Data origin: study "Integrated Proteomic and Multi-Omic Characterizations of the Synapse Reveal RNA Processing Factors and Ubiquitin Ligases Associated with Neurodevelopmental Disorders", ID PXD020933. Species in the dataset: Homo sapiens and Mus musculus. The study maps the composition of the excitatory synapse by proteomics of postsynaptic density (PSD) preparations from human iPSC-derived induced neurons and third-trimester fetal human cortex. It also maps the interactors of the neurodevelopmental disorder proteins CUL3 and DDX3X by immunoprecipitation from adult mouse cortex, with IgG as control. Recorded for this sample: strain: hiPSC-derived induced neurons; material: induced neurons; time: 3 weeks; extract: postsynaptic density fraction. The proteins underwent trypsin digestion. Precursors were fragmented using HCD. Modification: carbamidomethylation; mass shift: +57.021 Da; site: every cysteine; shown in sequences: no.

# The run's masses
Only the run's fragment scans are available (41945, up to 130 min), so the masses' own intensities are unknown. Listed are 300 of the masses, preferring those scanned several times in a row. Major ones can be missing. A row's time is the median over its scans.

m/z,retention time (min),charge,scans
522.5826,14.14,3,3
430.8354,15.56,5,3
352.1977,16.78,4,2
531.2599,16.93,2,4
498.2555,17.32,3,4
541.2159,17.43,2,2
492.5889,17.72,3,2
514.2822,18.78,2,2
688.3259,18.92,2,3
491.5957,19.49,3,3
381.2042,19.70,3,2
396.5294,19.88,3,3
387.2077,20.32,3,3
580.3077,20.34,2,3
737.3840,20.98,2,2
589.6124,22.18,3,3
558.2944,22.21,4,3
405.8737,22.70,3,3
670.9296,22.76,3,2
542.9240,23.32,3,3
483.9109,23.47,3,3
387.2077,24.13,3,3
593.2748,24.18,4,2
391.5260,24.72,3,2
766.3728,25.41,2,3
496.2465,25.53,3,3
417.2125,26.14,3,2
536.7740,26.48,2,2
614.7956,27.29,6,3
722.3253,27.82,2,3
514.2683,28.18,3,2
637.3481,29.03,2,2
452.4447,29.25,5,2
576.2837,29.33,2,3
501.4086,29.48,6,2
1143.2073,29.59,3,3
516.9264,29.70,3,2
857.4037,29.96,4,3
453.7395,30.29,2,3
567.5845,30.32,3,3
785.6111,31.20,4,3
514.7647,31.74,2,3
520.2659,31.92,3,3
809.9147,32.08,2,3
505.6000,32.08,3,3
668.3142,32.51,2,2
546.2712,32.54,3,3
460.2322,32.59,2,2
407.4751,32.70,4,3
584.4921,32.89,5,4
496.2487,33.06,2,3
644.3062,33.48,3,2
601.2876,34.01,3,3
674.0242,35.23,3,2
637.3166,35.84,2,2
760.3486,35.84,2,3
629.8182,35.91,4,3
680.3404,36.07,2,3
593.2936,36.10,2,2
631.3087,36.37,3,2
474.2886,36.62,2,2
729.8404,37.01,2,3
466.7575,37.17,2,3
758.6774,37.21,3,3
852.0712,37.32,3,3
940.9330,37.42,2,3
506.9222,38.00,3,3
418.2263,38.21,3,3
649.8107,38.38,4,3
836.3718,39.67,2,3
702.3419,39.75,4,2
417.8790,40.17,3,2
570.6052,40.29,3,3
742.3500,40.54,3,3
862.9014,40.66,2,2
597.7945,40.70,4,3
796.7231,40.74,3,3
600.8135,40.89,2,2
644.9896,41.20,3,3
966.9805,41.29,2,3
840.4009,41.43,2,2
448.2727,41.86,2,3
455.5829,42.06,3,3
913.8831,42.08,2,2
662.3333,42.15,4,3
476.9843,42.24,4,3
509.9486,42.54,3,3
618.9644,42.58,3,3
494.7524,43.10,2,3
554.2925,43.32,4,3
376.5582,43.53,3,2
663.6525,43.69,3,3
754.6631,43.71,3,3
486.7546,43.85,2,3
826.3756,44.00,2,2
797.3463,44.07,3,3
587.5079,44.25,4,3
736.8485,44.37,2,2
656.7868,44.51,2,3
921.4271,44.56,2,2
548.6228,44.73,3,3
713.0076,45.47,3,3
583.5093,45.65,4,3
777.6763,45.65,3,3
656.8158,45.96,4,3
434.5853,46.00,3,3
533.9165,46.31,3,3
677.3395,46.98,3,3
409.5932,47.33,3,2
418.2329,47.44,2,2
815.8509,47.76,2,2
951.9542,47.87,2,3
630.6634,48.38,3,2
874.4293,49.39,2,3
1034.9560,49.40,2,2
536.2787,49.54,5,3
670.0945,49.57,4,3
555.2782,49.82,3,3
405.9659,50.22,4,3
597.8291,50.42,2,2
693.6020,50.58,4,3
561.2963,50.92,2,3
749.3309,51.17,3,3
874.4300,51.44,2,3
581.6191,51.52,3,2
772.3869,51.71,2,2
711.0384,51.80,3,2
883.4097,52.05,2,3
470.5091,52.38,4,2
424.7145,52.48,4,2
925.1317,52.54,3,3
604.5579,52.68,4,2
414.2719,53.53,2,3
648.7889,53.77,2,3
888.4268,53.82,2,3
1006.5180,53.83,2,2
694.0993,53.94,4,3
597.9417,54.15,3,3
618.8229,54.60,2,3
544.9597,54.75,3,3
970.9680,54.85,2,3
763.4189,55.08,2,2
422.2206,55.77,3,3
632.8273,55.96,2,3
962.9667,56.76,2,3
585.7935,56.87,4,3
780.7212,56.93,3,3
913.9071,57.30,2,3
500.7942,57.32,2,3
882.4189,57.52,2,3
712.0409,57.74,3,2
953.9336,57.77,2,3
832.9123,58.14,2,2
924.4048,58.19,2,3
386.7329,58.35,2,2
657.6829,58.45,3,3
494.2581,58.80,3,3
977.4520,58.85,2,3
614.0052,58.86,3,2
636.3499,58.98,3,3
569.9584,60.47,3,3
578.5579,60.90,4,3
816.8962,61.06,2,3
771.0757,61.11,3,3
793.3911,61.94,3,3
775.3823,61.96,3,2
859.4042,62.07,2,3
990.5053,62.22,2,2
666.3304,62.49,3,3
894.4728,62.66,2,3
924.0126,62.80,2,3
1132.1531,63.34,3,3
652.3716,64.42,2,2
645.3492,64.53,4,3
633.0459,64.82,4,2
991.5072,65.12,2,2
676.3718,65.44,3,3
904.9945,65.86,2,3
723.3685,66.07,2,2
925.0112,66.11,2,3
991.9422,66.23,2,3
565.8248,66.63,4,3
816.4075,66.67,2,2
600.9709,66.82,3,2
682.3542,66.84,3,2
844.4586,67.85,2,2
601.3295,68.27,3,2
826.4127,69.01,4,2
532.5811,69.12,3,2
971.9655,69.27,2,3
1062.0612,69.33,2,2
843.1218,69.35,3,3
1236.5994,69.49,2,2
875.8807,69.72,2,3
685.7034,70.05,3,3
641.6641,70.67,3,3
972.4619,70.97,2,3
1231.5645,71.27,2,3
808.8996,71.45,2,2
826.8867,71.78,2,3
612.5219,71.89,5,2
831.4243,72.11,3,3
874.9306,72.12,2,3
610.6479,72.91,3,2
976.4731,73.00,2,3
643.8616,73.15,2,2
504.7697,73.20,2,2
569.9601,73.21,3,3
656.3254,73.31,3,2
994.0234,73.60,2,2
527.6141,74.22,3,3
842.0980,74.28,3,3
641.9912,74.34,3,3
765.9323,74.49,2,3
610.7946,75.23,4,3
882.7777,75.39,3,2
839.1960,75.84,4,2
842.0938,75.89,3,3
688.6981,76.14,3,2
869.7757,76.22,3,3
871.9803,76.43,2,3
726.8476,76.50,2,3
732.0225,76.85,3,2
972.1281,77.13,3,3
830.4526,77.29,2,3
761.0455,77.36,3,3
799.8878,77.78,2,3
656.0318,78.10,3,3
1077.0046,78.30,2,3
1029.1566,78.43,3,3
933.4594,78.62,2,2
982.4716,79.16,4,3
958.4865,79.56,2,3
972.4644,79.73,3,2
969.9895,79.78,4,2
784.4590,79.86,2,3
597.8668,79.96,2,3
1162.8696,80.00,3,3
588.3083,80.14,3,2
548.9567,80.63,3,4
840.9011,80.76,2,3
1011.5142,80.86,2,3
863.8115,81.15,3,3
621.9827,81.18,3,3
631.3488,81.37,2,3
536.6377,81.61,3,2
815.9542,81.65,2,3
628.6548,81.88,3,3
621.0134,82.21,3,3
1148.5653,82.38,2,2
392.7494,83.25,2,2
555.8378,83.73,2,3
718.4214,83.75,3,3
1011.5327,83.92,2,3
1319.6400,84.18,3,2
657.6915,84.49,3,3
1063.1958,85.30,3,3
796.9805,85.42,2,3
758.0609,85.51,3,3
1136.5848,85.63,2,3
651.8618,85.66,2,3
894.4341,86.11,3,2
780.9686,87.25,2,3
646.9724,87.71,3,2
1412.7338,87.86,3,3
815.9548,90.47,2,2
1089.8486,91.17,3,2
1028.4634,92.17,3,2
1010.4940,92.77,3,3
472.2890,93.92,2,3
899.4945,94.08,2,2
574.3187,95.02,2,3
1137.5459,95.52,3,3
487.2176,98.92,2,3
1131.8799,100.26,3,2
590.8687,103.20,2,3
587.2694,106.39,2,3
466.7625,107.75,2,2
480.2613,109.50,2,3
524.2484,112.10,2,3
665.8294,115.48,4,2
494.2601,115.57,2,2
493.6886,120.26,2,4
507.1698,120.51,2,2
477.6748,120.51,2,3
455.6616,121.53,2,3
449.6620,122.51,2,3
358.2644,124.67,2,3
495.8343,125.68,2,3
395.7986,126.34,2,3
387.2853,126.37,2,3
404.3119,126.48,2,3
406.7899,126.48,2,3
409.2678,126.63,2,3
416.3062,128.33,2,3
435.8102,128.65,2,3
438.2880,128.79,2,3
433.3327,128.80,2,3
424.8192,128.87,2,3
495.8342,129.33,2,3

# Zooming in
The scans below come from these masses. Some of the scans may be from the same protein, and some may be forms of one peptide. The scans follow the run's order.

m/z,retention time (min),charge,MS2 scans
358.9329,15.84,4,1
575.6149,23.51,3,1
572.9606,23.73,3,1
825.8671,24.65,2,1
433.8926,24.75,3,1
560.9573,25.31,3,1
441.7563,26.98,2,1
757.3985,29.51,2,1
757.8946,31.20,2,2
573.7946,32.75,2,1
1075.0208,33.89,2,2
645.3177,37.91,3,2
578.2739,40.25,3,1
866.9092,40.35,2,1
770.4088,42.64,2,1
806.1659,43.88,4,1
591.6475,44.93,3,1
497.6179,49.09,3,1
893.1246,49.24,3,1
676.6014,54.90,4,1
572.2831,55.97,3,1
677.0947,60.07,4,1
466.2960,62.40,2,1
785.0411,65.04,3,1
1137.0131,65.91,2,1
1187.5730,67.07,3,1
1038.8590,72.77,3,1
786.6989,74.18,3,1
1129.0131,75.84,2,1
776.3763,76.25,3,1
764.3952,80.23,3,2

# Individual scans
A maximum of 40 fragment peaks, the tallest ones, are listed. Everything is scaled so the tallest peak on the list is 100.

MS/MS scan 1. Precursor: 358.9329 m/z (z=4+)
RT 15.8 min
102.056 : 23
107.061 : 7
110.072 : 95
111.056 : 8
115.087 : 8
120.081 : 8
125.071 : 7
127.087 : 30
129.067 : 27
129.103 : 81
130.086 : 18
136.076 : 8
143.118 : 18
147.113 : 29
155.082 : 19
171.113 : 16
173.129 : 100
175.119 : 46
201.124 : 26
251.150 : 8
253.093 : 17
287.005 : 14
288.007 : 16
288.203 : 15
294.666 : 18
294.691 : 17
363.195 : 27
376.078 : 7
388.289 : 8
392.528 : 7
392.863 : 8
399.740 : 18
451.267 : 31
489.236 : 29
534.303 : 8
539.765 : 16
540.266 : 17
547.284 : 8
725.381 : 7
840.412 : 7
Putative peptide: SLGPTHDHHYIR
Assignment confidence: firm
Protein: Semaphorin-3D (SEMA3D, O95025)
Assignments:
imm(H)	110.072
GP-CO internal	127.087
imm(Y)	136.076
LG-CO internal	143.118
GP internal	155.082
LG internal	171.113
a2	173.129
y1	175.119
b2	201.124
HD internal	253.093
y2	288.203
y4 2+	294.666
y5 2+	363.195
y9 3+	392.528
y9 3+ isotope	392.863
y3	451.267
y7 2+	489.236
y8 2+	539.765
y8 2+ isotope	540.266
y5	725.381
y6	840.412

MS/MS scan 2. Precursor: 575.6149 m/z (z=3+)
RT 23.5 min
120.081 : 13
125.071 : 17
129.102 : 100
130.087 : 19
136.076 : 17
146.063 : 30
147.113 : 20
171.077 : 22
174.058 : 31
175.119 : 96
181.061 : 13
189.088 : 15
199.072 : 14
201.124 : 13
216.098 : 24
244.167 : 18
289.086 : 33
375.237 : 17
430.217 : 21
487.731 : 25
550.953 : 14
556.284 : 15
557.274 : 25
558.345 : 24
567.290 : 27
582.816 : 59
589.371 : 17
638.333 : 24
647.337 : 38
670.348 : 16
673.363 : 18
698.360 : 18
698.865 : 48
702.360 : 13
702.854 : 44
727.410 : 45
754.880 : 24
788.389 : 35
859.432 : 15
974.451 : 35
Putative peptide: ESSQEGSTSDKTILSR
Assignment confidence: good
Protein: Semaphorin-3D (SEMA3D, O95025)
Assignments:
y1	175.119
a2	189.088
b2-H2O	199.072
y3	375.237
y11 2+	582.816
y5	589.371
y12-H2O 2+	638.333
y12 2+	647.337
y13-H2O 2+	702.360
y13-NH3 2+	702.854
y14 2+	754.880

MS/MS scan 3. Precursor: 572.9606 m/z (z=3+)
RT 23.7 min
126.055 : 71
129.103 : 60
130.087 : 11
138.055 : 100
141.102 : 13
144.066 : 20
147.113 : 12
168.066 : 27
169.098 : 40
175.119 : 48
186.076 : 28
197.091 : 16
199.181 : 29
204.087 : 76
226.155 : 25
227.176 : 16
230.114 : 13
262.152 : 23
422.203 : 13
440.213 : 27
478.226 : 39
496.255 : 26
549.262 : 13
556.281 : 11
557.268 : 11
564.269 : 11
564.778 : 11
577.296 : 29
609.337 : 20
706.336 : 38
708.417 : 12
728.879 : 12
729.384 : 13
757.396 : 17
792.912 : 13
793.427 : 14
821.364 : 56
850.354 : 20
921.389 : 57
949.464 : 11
Putative peptide: unidentified

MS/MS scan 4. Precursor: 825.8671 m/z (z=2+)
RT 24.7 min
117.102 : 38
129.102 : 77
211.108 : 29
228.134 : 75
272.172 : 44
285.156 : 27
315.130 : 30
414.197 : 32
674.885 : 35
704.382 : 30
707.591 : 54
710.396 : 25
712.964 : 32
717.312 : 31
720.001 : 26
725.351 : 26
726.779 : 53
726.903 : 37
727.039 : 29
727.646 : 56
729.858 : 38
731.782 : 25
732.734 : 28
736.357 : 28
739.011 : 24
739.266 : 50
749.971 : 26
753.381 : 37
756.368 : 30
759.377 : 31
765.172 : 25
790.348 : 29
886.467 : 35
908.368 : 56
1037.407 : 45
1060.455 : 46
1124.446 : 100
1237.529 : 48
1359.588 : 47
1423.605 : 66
Putative peptide: VQGELSESNCGAM[Oxidation]PR
Assignment confidence: firm
Protein: Contactin-associated protein 1 (CNTNAP1, P78357)
Assignments:
b2-NH3	211.108
b2	228.134
y2	272.172
b3	285.156
QGE internal	315.130
b4	414.197
b7-H2O	725.351
y8	908.368
y9	1037.407
y10	1124.446
y11	1237.529
y13-CH4SO	1359.588
y13	1423.605

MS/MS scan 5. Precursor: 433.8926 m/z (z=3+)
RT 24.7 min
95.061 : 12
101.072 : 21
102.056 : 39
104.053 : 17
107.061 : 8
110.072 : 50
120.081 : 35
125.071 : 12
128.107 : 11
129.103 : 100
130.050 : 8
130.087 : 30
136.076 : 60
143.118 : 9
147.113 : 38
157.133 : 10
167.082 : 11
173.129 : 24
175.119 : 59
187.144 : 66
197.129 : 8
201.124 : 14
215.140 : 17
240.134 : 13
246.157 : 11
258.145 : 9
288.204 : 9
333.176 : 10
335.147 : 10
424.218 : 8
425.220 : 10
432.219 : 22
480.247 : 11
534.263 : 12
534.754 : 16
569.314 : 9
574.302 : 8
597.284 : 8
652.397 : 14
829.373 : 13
Putative peptide: TLQKGEYFGEK
Assignment confidence: firm
Protein: cGMP-dependent protein kinase 2 (PRKG2, Q13237)
Assignments:
imm(Q)	101.072
imm(E)	102.056
imm(F)	120.081
y1-H2O	129.103
y1-NH3	130.087
imm(Y)	136.076
y1	147.113
a2	187.144
b2-H2O	197.129
b2	215.140
y2-H2O	258.145
y3	333.176
y4	480.247
y9-H2O 2+	534.263
y9-NH3 2+	534.754
y7	829.373

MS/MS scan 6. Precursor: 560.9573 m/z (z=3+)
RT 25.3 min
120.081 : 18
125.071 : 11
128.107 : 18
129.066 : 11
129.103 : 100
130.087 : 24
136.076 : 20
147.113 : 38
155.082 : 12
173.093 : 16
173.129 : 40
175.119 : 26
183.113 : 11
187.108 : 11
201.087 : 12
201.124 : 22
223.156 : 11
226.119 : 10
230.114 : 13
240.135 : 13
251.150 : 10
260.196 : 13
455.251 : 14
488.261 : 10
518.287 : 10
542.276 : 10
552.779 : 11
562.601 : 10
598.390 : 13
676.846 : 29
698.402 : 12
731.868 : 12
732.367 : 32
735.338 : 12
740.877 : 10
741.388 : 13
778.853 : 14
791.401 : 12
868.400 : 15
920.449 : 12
Putative peptide: VTQSTEGHDQPQLIK
Assignment confidence: firm
Protein: cGMP-dependent protein kinase 2 (PRKG2, Q13237)
Assignments:
y1-H2O	129.103
y1-NH3	130.087
y1	147.113
a2	173.129
b2-H2O	183.113
b2	201.124
y2	260.196
y9 2+	518.287
y5	598.390
y12 2+	676.846
y13-H2O 2+	731.868
y13-NH3 2+	732.367
y13 2+	740.877
y14 2+	791.401

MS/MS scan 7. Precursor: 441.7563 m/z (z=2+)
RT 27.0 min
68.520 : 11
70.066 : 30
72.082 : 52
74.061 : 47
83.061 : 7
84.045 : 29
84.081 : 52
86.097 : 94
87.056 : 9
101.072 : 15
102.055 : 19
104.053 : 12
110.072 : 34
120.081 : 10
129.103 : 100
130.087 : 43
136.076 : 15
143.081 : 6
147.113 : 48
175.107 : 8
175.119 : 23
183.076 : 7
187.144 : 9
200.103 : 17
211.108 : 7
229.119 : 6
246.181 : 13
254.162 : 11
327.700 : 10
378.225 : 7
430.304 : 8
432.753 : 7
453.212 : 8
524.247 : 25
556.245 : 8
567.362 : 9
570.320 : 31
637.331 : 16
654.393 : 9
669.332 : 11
Putative peptide: [Formyl]-VTSHAIVK
Assignment confidence: good
Protein: Neurofilament medium polypeptide (NEFM, P07197)
Assignments:
imm(V)	72.082
imm(T)	74.061
imm(K-NH3)	84.081
imm(L/I)	86.097
imm(H)	110.072
y1-H2O	129.103
y1-NH3	130.087
y1	147.113
b2-H2O	211.108
b2	229.119
y2	246.181
y6 2+	327.700
y7 2+	378.225
y4	430.304
precursor-H2O 2+	432.753
b4	453.212
b5	524.247
y5	567.362
b6	637.331
y6	654.393

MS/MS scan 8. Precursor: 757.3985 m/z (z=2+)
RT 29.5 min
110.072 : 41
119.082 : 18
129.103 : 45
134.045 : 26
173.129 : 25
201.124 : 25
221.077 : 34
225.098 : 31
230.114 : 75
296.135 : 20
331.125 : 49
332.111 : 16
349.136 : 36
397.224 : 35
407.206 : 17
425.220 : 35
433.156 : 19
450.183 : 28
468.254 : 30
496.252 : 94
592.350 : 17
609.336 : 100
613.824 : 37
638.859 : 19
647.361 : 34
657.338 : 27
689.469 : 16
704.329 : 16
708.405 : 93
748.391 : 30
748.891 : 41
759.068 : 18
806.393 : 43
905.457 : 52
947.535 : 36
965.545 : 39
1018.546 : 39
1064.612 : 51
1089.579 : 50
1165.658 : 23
Putative peptide: VTSHAIVKEVTQSD
Assignment confidence: firm
Protein: Neurofilament medium polypeptide (NEFM, P07197)
Assignments:
imm(H)	110.072
y1	134.045
a2	173.129
b2	201.124
y2	221.077
SH internal	225.098
TQ internal	230.114
SHA internal	296.135
y3-H2O	331.125
y3-NH3	332.111
y3	349.136
b4-H2O	407.206
y4-NH3	433.156
y4	450.183
a5	468.254
b5	496.252
b6	609.336
y11 2+	613.824
b12 2+	647.361
y12 2+	657.338
b7	708.405
precursor-H2O 2+	748.391
precursor-NH3 2+	748.891
y7	806.393
y8	905.457
b9-H2O	947.535
b9	965.545
y9	1018.546
b10	1064.612
y10	1089.579
b11	1165.658

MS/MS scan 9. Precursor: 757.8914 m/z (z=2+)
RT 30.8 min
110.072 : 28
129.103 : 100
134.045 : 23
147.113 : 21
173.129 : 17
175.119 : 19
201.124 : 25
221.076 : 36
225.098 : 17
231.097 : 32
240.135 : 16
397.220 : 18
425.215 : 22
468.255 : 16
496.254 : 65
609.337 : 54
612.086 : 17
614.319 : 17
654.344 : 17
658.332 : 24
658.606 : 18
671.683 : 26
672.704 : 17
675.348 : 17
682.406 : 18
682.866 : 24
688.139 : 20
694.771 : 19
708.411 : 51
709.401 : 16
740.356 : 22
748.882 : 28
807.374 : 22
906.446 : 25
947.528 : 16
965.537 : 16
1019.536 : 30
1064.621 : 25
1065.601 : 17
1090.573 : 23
Against scan 8, the neutral mass is about 0.99 Da heavier. Shared peaks include that scan's b2, b5, b6, b7, b9, b10, y1 and y2. Shifted by that mass, divided by the ion's charge: scan 8's y7 to 807.374, y8 to 906.446, y9 to 1019.536, y10 to 1090.573, y11 2+ to 614.319.
Putative peptide: VTSHAIVKEVTQ[Deamidated]SD
Assignment confidence: good
Protein: Neurofilament medium polypeptide (NEFM, P07197)
Assignments:
imm(H)	110.072
y1	134.045
a2	173.129
b2	201.124
y2	221.076
SH internal	225.098
TQ[Deamidated] internal	231.097
a4	397.220
b4	425.215
a5	468.255
b5	496.254
b6	609.337
y11 2+	614.319
b13-NH3 2+	682.866
b7	708.411
precursor-H2O 2+	748.882
y7	807.374
y8	906.446
b9-H2O	947.528
b9	965.537
y9	1019.536
b10	1064.621
y10	1090.573

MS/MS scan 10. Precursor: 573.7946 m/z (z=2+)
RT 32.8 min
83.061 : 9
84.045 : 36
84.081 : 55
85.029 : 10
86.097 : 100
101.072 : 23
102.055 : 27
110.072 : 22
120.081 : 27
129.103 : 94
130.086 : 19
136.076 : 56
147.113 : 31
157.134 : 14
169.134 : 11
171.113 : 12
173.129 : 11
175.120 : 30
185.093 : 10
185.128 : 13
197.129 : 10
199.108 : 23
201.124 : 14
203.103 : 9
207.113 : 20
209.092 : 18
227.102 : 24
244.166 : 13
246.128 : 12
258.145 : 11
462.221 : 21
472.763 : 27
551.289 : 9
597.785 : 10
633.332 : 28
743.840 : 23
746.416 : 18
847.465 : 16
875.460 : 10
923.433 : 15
Putative peptide: DSPTLSNSGIR
Assignment confidence: good
Protein: Endoplasmic reticulum transmembrane helix translocase (ATP13A1, Q9HD20)
Assignments:
imm(L/I)	86.097
y1	175.120
SGI internal	258.145
y9 2+	472.763
y6	633.332
y7	746.416
y8	847.465

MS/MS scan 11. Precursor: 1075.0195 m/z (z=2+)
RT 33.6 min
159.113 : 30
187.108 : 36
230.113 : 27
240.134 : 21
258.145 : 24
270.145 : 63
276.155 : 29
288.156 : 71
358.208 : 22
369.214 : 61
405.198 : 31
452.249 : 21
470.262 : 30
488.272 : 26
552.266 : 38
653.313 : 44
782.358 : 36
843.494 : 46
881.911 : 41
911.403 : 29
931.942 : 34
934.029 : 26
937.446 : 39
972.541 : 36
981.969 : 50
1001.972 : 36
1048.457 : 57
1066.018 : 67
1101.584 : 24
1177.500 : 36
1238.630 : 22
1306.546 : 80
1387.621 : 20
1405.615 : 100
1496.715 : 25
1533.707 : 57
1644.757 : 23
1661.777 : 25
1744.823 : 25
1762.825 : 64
Putative peptide: SVTVTQKVEEHEETFEEK
Assignment confidence: firm
Protein: Neurofilament medium polypeptide (NEFM, P07197)
Assignments:
a2	159.113
b2	187.108
TQ internal	230.113
y2-H2O	258.145
b3-H2O	270.145
y2	276.155
b3	288.156
TQK internal	358.208
b4-H2O	369.214
y3	405.198
b5-H2O	470.262
b5	488.272
y4	552.266
y5	653.313
y6	782.358
b8	843.494
y14 2+	881.911
y7	911.403
b16 2+	937.446
b9	972.541
y16 2+	981.969
b17 2+	1001.972
y8	1048.457
precursor-H2O 2+	1066.018
b10	1101.584
y9	1177.500
b11	1238.630
y10	1306.546
y11-H2O	1387.621
y11	1405.615
b13	1496.715
y12	1533.707
y13-NH3	1644.757
y13	1661.777
b15	1744.823
y14	1762.825

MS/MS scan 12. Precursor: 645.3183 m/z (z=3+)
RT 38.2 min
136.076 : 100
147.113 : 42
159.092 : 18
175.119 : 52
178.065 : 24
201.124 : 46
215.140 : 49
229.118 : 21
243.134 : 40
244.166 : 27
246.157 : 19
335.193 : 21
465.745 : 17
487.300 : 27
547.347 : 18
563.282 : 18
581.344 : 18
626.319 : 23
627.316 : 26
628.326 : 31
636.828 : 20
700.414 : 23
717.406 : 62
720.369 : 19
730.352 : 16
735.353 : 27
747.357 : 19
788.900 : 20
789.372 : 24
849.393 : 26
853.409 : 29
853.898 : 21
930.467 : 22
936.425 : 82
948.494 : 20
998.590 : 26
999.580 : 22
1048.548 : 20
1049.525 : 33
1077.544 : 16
Putative peptide: VEEHEETFEEKLVSTK
Assignment confidence: good
Protein: Neurofilament medium polypeptide (NEFM, P07197)
Assignments:
y1	147.113
y3-H2O 2+	159.092
a2	201.124
b2	229.118
y3	335.193
y5	547.347
y12 2+	720.369
y13 2+	788.900
y14 2+	853.409

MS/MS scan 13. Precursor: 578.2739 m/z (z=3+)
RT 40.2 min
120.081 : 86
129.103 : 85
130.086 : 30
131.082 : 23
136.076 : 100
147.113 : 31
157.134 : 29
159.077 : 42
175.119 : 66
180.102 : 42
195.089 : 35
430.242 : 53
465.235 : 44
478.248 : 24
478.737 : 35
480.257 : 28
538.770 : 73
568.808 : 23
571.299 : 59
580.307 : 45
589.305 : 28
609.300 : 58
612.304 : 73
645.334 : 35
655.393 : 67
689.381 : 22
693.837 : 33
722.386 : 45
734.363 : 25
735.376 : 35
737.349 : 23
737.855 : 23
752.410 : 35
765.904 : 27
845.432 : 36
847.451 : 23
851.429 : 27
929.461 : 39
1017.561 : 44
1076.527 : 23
Putative peptide: TGTSYFFGGCPKPASR
Assignment confidence: firm
Protein: Contactin-associated protein 1 (CNTNAP1, P78357)
Assignments:
imm(F)	120.081
a2	131.082
imm(Y)	136.076
b2	159.077
y1	175.119
y4	430.242
y9 2+	465.235
y10 2+	538.770
y11 2+	612.304
y6	655.393
y12 2+	693.837
y13 2+	737.349
y13 2+ isotope	737.855
y9	929.461
y10	1076.527

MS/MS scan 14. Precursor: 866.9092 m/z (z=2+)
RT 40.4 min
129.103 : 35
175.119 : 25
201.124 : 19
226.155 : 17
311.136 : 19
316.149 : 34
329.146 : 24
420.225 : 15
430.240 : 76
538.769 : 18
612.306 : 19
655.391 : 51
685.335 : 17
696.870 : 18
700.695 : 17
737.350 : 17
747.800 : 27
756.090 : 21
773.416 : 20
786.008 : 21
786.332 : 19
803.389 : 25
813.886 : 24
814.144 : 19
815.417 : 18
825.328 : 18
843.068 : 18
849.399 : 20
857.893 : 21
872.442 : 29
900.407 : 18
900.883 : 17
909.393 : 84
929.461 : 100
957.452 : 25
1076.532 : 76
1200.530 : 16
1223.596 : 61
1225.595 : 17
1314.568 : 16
The same neutral mass as scan 13, at another charge and at about the same time. The peaks in common include scan 13's y1, y4, y6, y9, y10, y10 2+, y11 2+ and y13 2+.
Putative peptide: TGTSYFFGGCPKPASR
Assignment confidence: firm
Protein: Contactin-associated protein 1 (CNTNAP1, P78357)
Assignments:
y1	175.119
PK internal	226.155
b4-H2O	329.146
y4	430.240
y10 2+	538.769
y11 2+	612.306
y6	655.391
y13 2+	737.350
y7	815.417
precursor-H2O 2+	857.893
y8	872.442
y9	929.461
y10	1076.532
y11	1223.596

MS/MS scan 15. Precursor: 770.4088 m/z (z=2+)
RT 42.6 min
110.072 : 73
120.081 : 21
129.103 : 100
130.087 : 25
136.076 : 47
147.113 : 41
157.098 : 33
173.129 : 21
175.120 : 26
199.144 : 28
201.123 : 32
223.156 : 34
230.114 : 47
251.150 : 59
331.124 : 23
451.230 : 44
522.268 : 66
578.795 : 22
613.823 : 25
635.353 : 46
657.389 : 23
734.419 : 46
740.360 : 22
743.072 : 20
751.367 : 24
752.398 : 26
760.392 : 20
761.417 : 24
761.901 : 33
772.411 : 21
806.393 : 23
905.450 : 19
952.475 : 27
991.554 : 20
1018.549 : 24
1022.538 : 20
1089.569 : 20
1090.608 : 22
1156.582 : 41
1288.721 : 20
Relative to scan 8, the neutral mass is about 26.02 Da heavier. The peaks in common include that scan's y7, y8, y9, y10 and y11 2+. Shifted by that mass: scan 8's b5 to 522.268, b6 to 635.353, b7 to 734.419, b9 to 991.554, b10 to 1090.608.
Putative peptide: [Delta:H(2)C(2)]-VTSHAIVKEVTQSD
Assignment confidence: fair
Protein: Neurofilament medium polypeptide (NEFM, P07197), if the peptide is right
Assignments:
imm(H)	110.072
a2	199.144
y3-H2O	331.124
b4	451.230
b5	522.268
y11 2+	613.823
b6	635.353
b7	734.419
precursor-NH3 2+	761.901
y7	806.393
y8	905.450
b9	991.554
y9	1018.549
y10	1089.569
b10	1090.608

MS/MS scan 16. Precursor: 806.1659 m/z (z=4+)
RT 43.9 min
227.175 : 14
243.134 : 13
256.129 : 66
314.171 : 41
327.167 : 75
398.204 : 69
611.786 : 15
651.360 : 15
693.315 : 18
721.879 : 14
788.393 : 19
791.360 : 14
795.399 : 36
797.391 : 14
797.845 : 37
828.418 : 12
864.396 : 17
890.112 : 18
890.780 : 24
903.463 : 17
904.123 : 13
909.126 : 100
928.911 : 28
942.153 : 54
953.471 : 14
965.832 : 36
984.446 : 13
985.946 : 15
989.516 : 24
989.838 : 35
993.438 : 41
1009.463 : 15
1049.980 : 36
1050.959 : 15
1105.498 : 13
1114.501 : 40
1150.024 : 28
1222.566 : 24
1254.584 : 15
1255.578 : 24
Putative peptide: [Acetyl]-AAAAAVGNAVPCGARPCGVRPDGQPKPGPQPR
Assignment confidence: fair
Protein: Endoplasmic reticulum transmembrane helix translocase (ATP13A1, Q9HD20), if the peptide is right
Assignments:
b3	256.129
b4	327.167
b5	398.204
y6	651.360
y22 3+	795.399
y23 3+	828.418
b27 3+	890.112
b28 3+	909.126
y27 3+	942.153
y28 3+	965.832
y29 3+	989.516

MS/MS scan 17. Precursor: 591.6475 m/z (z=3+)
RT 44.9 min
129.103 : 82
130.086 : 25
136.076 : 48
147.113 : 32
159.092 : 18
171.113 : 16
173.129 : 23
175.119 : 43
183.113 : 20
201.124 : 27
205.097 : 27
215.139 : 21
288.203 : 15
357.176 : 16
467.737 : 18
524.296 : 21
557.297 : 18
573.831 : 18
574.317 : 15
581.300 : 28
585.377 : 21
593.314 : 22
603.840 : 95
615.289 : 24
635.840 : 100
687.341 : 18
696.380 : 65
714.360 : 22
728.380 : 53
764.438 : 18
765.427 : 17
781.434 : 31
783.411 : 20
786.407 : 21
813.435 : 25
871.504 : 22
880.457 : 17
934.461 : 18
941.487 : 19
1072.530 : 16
Putative peptide: FGLGQPGRIPGSVNAM[Oxidation]R
Assignment confidence: good
Protein: CLIP-associating protein 1 (CLASP1, Q7Z460)
Assignments:
y1	175.119
b2	205.097
y12-CH4SO 2+	603.840
y12 2+	635.840
y14-CH4SO 2+	696.380
y14 2+	728.380
y8-CH4SO	783.411
b8	813.435

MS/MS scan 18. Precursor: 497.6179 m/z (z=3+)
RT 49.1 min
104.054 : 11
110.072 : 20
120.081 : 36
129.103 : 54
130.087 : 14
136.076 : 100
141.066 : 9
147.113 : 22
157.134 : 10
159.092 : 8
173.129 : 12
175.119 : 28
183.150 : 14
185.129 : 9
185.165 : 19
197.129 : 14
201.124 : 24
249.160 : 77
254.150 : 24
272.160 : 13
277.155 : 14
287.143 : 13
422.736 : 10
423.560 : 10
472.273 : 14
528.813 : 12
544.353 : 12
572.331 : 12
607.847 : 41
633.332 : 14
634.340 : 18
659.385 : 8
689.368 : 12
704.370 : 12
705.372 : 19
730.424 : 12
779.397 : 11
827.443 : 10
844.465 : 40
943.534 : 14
Putative peptide: YIASLVNADKLAGR
Assignment confidence: firm
Protein: Vacuolar protein sorting-associated protein 33B (VPS33B, Q9H267)
Assignments:
imm(Y)	136.076
IA-CO internal	157.134
SL-CO internal	173.129
y1	175.119
IA internal	185.129
SL internal	201.124
a2	249.160
IAS-H2O internal	254.150
IAS internal	272.160
b2	277.155
y8 2+	422.736
y9 2+	472.273
y10 2+	528.813
y5	544.353
y11 2+	572.331
y12 2+	607.847
y6	659.385
y7	730.424
y8-NH3	827.443
y8	844.465
y9	943.534

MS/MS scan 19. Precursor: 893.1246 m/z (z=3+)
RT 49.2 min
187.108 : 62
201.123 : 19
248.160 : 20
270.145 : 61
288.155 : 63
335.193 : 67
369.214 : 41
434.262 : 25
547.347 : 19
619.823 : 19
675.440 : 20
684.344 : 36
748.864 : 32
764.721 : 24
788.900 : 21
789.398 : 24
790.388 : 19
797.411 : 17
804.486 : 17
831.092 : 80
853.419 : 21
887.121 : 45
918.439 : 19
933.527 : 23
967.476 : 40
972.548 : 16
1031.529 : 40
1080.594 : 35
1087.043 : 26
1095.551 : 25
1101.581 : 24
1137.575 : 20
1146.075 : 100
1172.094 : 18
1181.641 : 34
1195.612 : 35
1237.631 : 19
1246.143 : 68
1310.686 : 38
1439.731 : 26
Against scan 11, this peptide measures about 528.33 Da heavier. Shared peaks include scan 11's b2, b3, b9 and b10. Shifted by that mass: scan 11's y2 to 804.486 (y7 here), y3 to 933.527 (y8 here), y4 to 1080.594 (y9 here), y5 to 1181.641 (y10 here), y6 to 1310.686 (y11 here).
Putative peptide: SVTVTQKVEEHEETFEEKLVSTK
Assignment confidence: firm
Protein: Neurofilament medium polypeptide (NEFM, P07197)
Assignments:
b2	187.108
VT internal	201.123
y2	248.160
b3-H2O	270.145
b3	288.155
y3	335.193
b4-H2O	369.214
y4	434.262
y5	547.347
b11 2+	619.823
y6	675.440
b12 2+	684.344
b13 2+	748.864
y13 2+	788.900
y13 2+ isotope	789.398
b14-H2O 2+	790.388
y20 3+	797.411
y7	804.486
y21 3+	831.092
y14 2+	853.419
precursor-H2O 3+	887.121
y8	933.527
y16 2+	967.476
b9	972.548
y17 2+	1031.529
y9	1080.594
y18-NH3 2+	1087.043
y18 2+	1095.551
b10	1101.581
y19-NH3 2+	1137.575
y19 2+	1146.075
b20 2+	1172.094
y10	1181.641
y20 2+	1195.612
y21-NH3 2+	1237.631
y21 2+	1246.143
y11	1310.686
y12	1439.731

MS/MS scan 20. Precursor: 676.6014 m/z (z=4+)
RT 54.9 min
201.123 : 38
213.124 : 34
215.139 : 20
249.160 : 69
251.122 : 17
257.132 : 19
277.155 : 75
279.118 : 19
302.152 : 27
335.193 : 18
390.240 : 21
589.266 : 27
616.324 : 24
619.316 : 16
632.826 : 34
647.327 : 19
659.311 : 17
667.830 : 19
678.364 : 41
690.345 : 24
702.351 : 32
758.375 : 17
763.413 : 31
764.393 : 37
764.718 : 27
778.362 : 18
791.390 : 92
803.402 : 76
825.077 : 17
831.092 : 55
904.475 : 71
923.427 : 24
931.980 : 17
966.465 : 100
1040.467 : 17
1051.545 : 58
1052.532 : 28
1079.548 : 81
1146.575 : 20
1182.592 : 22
Putative peptide: unidentified

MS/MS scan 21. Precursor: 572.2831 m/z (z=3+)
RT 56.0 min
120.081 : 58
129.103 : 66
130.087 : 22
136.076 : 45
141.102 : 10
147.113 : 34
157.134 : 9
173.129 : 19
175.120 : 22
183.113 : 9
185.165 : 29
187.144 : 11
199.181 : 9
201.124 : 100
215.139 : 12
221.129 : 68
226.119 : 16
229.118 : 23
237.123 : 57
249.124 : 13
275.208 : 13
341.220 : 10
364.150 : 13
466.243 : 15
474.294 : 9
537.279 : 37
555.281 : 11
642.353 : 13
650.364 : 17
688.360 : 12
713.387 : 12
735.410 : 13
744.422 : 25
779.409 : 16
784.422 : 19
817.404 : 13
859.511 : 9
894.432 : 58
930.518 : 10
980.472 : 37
Putative peptide: TYDLNKPPEFSFEK
Assignment confidence: tentative
Protein: cGMP-dependent protein kinase 2 (PRKG2, Q13237), if the peptide is right
Assignments:
imm(F)	120.081
y1-H2O	129.103
y1-NH3	130.087
imm(Y)	136.076
y1	147.113
a2	237.123
EFS internal	364.150
y8	980.472

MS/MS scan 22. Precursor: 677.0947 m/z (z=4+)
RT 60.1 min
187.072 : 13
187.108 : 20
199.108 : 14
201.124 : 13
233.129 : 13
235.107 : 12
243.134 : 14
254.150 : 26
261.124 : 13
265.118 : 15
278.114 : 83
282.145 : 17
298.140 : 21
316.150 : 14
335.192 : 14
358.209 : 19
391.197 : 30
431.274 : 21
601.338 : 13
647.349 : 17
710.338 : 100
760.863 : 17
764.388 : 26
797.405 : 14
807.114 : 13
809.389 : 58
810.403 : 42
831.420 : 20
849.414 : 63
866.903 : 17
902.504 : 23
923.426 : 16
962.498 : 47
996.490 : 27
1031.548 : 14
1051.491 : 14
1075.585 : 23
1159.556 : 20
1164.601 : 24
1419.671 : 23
Putative peptide: SVT[Formyl]VTQKVEEHEETFEEKLVSTK
Assignment confidence: speculative
Runners-up: [Formyl]-SVTVTQKVEEHEETFEEKLVSTK (speculative); S[Formyl]VTVTQKVEEHEETFEEKLVSTK (speculative)
Protein: Neurofilament medium polypeptide (NEFM, P07197), if the peptide is right
Assignments (top candidate):
b2	187.108
b3-H2O	298.140
b3	316.150
y3	335.192
y19 3+	764.388
y20 3+	797.405
y10-NH3	1164.601

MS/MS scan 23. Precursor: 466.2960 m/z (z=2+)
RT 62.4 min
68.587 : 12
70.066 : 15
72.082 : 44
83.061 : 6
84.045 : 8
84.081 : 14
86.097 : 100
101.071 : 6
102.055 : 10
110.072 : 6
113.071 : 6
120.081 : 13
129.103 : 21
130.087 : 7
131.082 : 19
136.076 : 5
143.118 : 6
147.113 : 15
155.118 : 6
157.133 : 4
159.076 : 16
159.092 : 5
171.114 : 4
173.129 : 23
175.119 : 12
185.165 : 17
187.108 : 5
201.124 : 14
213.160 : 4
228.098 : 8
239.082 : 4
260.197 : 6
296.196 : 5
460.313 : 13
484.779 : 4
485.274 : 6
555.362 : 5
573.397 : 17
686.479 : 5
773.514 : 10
Putative peptide: ASSLISLLK
Assignment confidence: firm
Protein: Eukaryotic translation initiation factor 4 gamma 2 (EIF4G2, P78344)
Assignments:
imm(K-NH3)	84.081
imm(L/I)	86.097
y1-H2O	129.103
y1-NH3	130.087
a2	131.082
y1	147.113
b2	159.076
SL-CO internal	173.129
SL internal	201.124
b3-H2O	228.098
y2	260.197
y4	460.313
y5	573.397
y6	686.479
y7	773.514

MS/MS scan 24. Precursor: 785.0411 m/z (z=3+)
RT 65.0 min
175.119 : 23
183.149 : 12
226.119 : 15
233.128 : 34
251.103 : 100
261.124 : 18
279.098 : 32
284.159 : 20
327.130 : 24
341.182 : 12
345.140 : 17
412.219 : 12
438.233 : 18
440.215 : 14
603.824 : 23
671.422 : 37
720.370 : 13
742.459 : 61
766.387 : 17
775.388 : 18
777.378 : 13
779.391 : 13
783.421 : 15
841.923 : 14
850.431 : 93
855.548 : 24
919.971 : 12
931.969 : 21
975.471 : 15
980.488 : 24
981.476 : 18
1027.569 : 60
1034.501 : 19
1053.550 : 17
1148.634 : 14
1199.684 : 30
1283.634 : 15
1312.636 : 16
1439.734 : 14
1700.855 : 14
Putative peptide: DYNPYPYSDAINTYDKTALK with an M+1 precursor
Assignment confidence: good
Protein: CLIP-associating protein 1 (CLASP1, Q7Z460)
Assignments:
a2	251.103
b2	279.098
y13 2+	720.370
y15-NH3 2+	841.923
y15 2+	850.431
y16 2+	931.969
y17 2+	980.488
y9	1053.550
y10-H2O	1148.634
y13	1439.734

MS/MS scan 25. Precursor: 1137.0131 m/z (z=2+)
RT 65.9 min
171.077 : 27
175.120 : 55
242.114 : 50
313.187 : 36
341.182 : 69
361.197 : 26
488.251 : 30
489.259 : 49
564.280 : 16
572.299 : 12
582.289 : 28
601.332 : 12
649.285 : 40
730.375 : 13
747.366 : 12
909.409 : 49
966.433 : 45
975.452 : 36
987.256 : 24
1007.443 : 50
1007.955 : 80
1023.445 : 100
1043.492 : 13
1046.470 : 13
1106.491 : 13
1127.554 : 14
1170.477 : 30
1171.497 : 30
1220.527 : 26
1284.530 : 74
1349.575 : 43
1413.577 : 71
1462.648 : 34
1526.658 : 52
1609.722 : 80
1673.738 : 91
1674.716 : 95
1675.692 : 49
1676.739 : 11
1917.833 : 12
Putative peptide: TSAPSGVFLENM[Oxidation]GGPYCQWR
Assignment confidence: firm
Protein: Contactin-associated protein 1 (CNTNAP1, P78357)
Assignments:
b2-H2O	171.077
y1	175.120
b3-H2O	242.114
PSGV internal	341.182
y2	361.197
PSGVF internal	488.251
y3	489.259
b7-H2O	582.289
y4	649.285
b8	747.366
y6	909.409
y7	966.433
y17-CH4SO 2+	975.452
y17 2+	1007.443
y8	1023.445
y9-CH4SO	1106.491
y9	1170.477
y10-CH4SO	1220.527
y10	1284.530
y11-CH4SO	1349.575
y11	1413.577
y12	1526.658
y13-CH4SO	1609.722
y13	1673.738

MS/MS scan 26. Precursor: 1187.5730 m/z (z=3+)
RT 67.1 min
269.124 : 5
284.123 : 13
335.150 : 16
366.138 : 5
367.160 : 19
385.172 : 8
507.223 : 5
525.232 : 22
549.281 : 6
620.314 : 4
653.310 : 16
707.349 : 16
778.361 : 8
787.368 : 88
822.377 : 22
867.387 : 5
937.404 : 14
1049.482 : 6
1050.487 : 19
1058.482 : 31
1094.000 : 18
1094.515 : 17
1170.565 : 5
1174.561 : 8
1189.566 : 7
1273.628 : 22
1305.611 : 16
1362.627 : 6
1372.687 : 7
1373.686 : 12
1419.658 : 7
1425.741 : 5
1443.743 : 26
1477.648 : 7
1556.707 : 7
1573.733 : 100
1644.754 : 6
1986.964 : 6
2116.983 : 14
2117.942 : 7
Putative peptide: no peptide assigned

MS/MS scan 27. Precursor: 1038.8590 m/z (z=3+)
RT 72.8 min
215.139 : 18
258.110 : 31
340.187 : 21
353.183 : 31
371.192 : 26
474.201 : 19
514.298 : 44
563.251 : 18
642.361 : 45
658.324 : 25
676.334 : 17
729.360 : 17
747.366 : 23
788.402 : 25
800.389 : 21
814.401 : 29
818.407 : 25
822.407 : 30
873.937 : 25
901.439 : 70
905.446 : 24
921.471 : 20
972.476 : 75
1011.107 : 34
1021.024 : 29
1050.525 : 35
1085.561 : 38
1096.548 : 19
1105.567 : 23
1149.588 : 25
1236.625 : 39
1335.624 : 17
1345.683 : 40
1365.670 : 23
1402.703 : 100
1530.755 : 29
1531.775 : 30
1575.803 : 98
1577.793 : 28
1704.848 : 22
Putative peptide: TM[Oxidation]ATAALAASPAPVSNLQGPYLASGDQPLER with an M+1 precursor
Assignment confidence: good
Protein: Voltage-dependent L-type calcium channel subunit beta-1 (CACNB1, Q02641)
Assignments:
PLE internal	340.187
SPAP internal	353.183
b5-H2O	474.201
y4	514.298
b6	563.251
y5	642.361
b7-H2O	658.324
b7	676.334
b8-H2O	729.360
b8	747.366
b9-H2O	800.389
y7	814.401
b9	818.407
y8	901.439
b10	905.446
y9	972.476
y19 2+	1021.024
y10	1085.561
y21-NH3 2+	1096.548
y12	1345.683
y13	1402.703
y14	1530.755

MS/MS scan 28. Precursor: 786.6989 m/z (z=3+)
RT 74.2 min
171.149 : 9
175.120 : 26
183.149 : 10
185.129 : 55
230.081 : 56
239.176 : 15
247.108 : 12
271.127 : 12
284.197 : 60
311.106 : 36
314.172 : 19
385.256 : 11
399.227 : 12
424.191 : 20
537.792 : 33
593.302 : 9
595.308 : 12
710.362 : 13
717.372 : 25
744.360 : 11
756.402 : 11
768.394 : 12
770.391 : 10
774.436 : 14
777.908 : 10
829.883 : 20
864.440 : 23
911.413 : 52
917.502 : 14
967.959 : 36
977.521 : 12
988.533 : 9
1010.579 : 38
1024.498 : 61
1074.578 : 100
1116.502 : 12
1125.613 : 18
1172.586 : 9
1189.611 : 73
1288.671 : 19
Putative peptide: YM[Oxidation]LLYGDRVDSW[Dioxidation]TPFYQR
Assignment confidence: speculative
Protein: Contactin-associated protein 1 (CNTNAP1, P78357), if the peptide is right
Assignments:
y1	175.120
b2-CH4SO	247.108
b2	311.106
b3	424.191
y5	710.362
y13 2+	829.883
y14 2+	911.413
y15 2+	967.959
y16 2+	1024.498
y8	1116.502

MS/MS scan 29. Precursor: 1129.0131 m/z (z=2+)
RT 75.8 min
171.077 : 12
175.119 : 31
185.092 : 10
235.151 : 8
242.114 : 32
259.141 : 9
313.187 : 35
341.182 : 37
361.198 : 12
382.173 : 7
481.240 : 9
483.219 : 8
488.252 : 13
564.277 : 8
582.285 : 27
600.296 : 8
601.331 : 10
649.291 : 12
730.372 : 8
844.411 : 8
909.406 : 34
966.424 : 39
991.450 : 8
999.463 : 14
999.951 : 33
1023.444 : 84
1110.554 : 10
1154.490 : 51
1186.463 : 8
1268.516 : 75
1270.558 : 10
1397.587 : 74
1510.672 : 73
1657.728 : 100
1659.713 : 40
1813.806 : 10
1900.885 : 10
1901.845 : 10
Relative to scan 25, this peptide measures about 16.00 Da lighter. The peaks in common include that scan's y1, y2, y4, y6, y7 and y8. Moved by the same mass: that scan's y9 to 1154.490, y10 to 1268.516, y11 to 1397.587, y12 to 1510.672, y13 to 1657.728.
Putative peptide: TSAPSGVFLENMGGPYCQWR
Assignment confidence: firm
Protein: Contactin-associated protein 1 (CNTNAP1, P78357)
Assignments:
b2-H2O	171.077
y1	175.119
PS internal	185.092
b3-H2O	242.114
PSGV internal	341.182
y2	361.198
b6-H2O	483.219
PSGVF internal	488.252
b7-H2O	582.285
b7	600.296
PSGVFL internal	601.331
y4	649.291
y6	909.406
y7	966.424
y17 2+	999.463
y8	1023.444
y9	1154.490
y10	1268.516
y11	1397.587
y12	1510.672
y13	1657.728
y15	1813.806

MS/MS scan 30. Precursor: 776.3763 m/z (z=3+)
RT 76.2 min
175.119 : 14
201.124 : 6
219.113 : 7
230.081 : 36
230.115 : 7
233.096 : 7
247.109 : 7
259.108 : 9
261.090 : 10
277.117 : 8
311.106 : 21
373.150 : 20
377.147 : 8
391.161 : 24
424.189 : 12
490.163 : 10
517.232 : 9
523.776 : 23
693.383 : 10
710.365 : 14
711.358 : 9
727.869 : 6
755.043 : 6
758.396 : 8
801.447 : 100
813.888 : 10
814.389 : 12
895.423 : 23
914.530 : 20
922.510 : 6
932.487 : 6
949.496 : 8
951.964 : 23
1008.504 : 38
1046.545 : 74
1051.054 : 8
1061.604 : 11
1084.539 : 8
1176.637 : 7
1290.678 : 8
Putative peptide: YM[Oxidation]LLYGDRVDSWTPFYQR with an M+1 precursor
Assignment confidence: good
Protein: Contactin-associated protein 1 (CNTNAP1, P78357)
Assignments:
y1	175.119
b2-CH4SO	247.109
b2	311.106
b3	424.189
y5	710.365
y11 2+	727.869
y13 2+	813.888
y13 2+ isotope	814.389
y14 2+	895.423
y15 2+	951.964
y16 2+	1008.504

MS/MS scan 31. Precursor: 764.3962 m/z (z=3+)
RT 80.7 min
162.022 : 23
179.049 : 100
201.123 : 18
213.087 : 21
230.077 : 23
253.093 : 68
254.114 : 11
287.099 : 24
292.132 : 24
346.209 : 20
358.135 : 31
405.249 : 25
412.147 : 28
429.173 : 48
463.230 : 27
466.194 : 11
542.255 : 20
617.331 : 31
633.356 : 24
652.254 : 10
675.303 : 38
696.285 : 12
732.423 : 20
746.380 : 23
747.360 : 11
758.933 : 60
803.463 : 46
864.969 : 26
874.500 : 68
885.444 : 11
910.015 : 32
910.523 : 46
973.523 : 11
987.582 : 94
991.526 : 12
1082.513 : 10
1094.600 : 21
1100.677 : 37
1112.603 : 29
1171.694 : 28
Putative peptide: HDPLPDPLKVPPPLPDPSSIC
Assignment confidence: firm
Protein: Microtubule-associated protein 1S (MAP1S, Q66K74)
Assignments:
y1	179.049
b2	253.093
y2	292.132
PPPL internal	405.249
b4	463.230
y4	466.194
PPPLPD internal	617.331
PLPDPL internal	633.356
b6	675.303
b14 2+	758.933
b16 2+	864.969
b8	885.444
b19-H2O 2+	991.526
y10	1082.513
b10-H2O	1094.600
b10	1112.603

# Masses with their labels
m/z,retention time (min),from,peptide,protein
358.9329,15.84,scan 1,SLGPTHDHHYIR,SEMA3D
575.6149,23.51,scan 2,ESSQEGSTSDKTILSR,SEMA3D
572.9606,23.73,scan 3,no label,-
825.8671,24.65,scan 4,VQGELSESNCGAM[Oxidation]PR,CNTNAP1
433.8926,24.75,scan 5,TLQKGEYFGEK,PRKG2
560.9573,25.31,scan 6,VTQSTEGHDQPQLIK,PRKG2
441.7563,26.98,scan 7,[Formyl]-VTSHAIVK,NEFM
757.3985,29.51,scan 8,VTSHAIVKEVTQSD,NEFM
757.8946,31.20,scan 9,VTSHAIVKEVTQ[Deamidated]SD,NEFM
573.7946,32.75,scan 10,DSPTLSNSGIR,ATP13A1
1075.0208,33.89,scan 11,SVTVTQKVEEHEETFEEK,NEFM
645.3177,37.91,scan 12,VEEHEETFEEKLVSTK,NEFM
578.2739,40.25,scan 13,TGTSYFFGGCPKPASR,CNTNAP1
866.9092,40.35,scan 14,TGTSYFFGGCPKPASR,CNTNAP1
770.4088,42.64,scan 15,[Delta:H(2)C(2)]-VTSHAIVKEVTQSD (uncertain),"NEFM, if the peptide is right"
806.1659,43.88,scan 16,[Acetyl]-AAAAAVGNAVPCGARPCGVRPDGQPKPGPQPR (uncertain),"ATP13A1, if the peptide is right"
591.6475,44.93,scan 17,FGLGQPGRIPGSVNAM[Oxidation]R,CLASP1
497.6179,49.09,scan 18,YIASLVNADKLAGR,VPS33B
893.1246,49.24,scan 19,SVTVTQKVEEHEETFEEKLVSTK,NEFM
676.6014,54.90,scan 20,no label,-
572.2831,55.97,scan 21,TYDLNKPPEFSFEK (uncertain),"PRKG2, if the peptide is right"
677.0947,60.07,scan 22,SVT[Formyl]VTQKVEEHEETFEEKLVSTK (only a guess),"NEFM, if the peptide is right"
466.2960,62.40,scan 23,ASSLISLLK,EIF4G2
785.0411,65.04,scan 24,DYNPYPYSDAINTYDKTALK with an M+1 precursor,CLASP1
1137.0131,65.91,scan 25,TSAPSGVFLENM[Oxidation]GGPYCQWR,CNTNAP1
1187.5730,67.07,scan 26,no label,-
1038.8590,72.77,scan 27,TM[Oxidation]ATAALAASPAPVSNLQGPYLASGDQPLER with an M+1 precursor,CACNB1
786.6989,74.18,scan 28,YM[Oxidation]LLYGDRVDSW[Dioxidation]TPFYQR (only a guess),"CNTNAP1, if the peptide is right"
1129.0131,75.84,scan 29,TSAPSGVFLENMGGPYCQWR,CNTNAP1
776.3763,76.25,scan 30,YM[Oxidation]LLYGDRVDSWTPFYQR with an M+1 precursor,CNTNAP1
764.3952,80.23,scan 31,HDPLPDPLKVPPPLPDPSSIC,MAP1S

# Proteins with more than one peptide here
- Scans 1 and 2: 2 peptides of Semaphorin-3D (SEMA3D, O95025). These scans cover residues 218-229 and 266-281 of its 777 residues.
- Scans 4, 13, 14, 25, 29 and 30: 4 peptides of Contactin-associated protein 1 (CNTNAP1, P78357). These scans cover residues 100-117, 478-493, 815-834 and 1241-1255 of its 1384 residues. Scan 28 may belong here too.
- Scans 5 and 6: 2 peptides of cGMP-dependent protein kinase 2 (PRKG2, Q13237). These scans cover residues 333-358 of its 762 residues. Scan 21 may belong here too.
- Scans 7, 8, 9, 11, 12 and 19: 5 peptides of Neurofilament medium polypeptide (NEFM, P07197). These scans cover residues 876-898 and 903-916 of its 916 residues. Scans 15 and 22 may belong here too.
- Scans 17 and 24: 2 peptides of CLIP-associating protein 1 (CLASP1, Q7Z460). These scans cover residues 776-792 and 1263-1282 of its 1538 residues.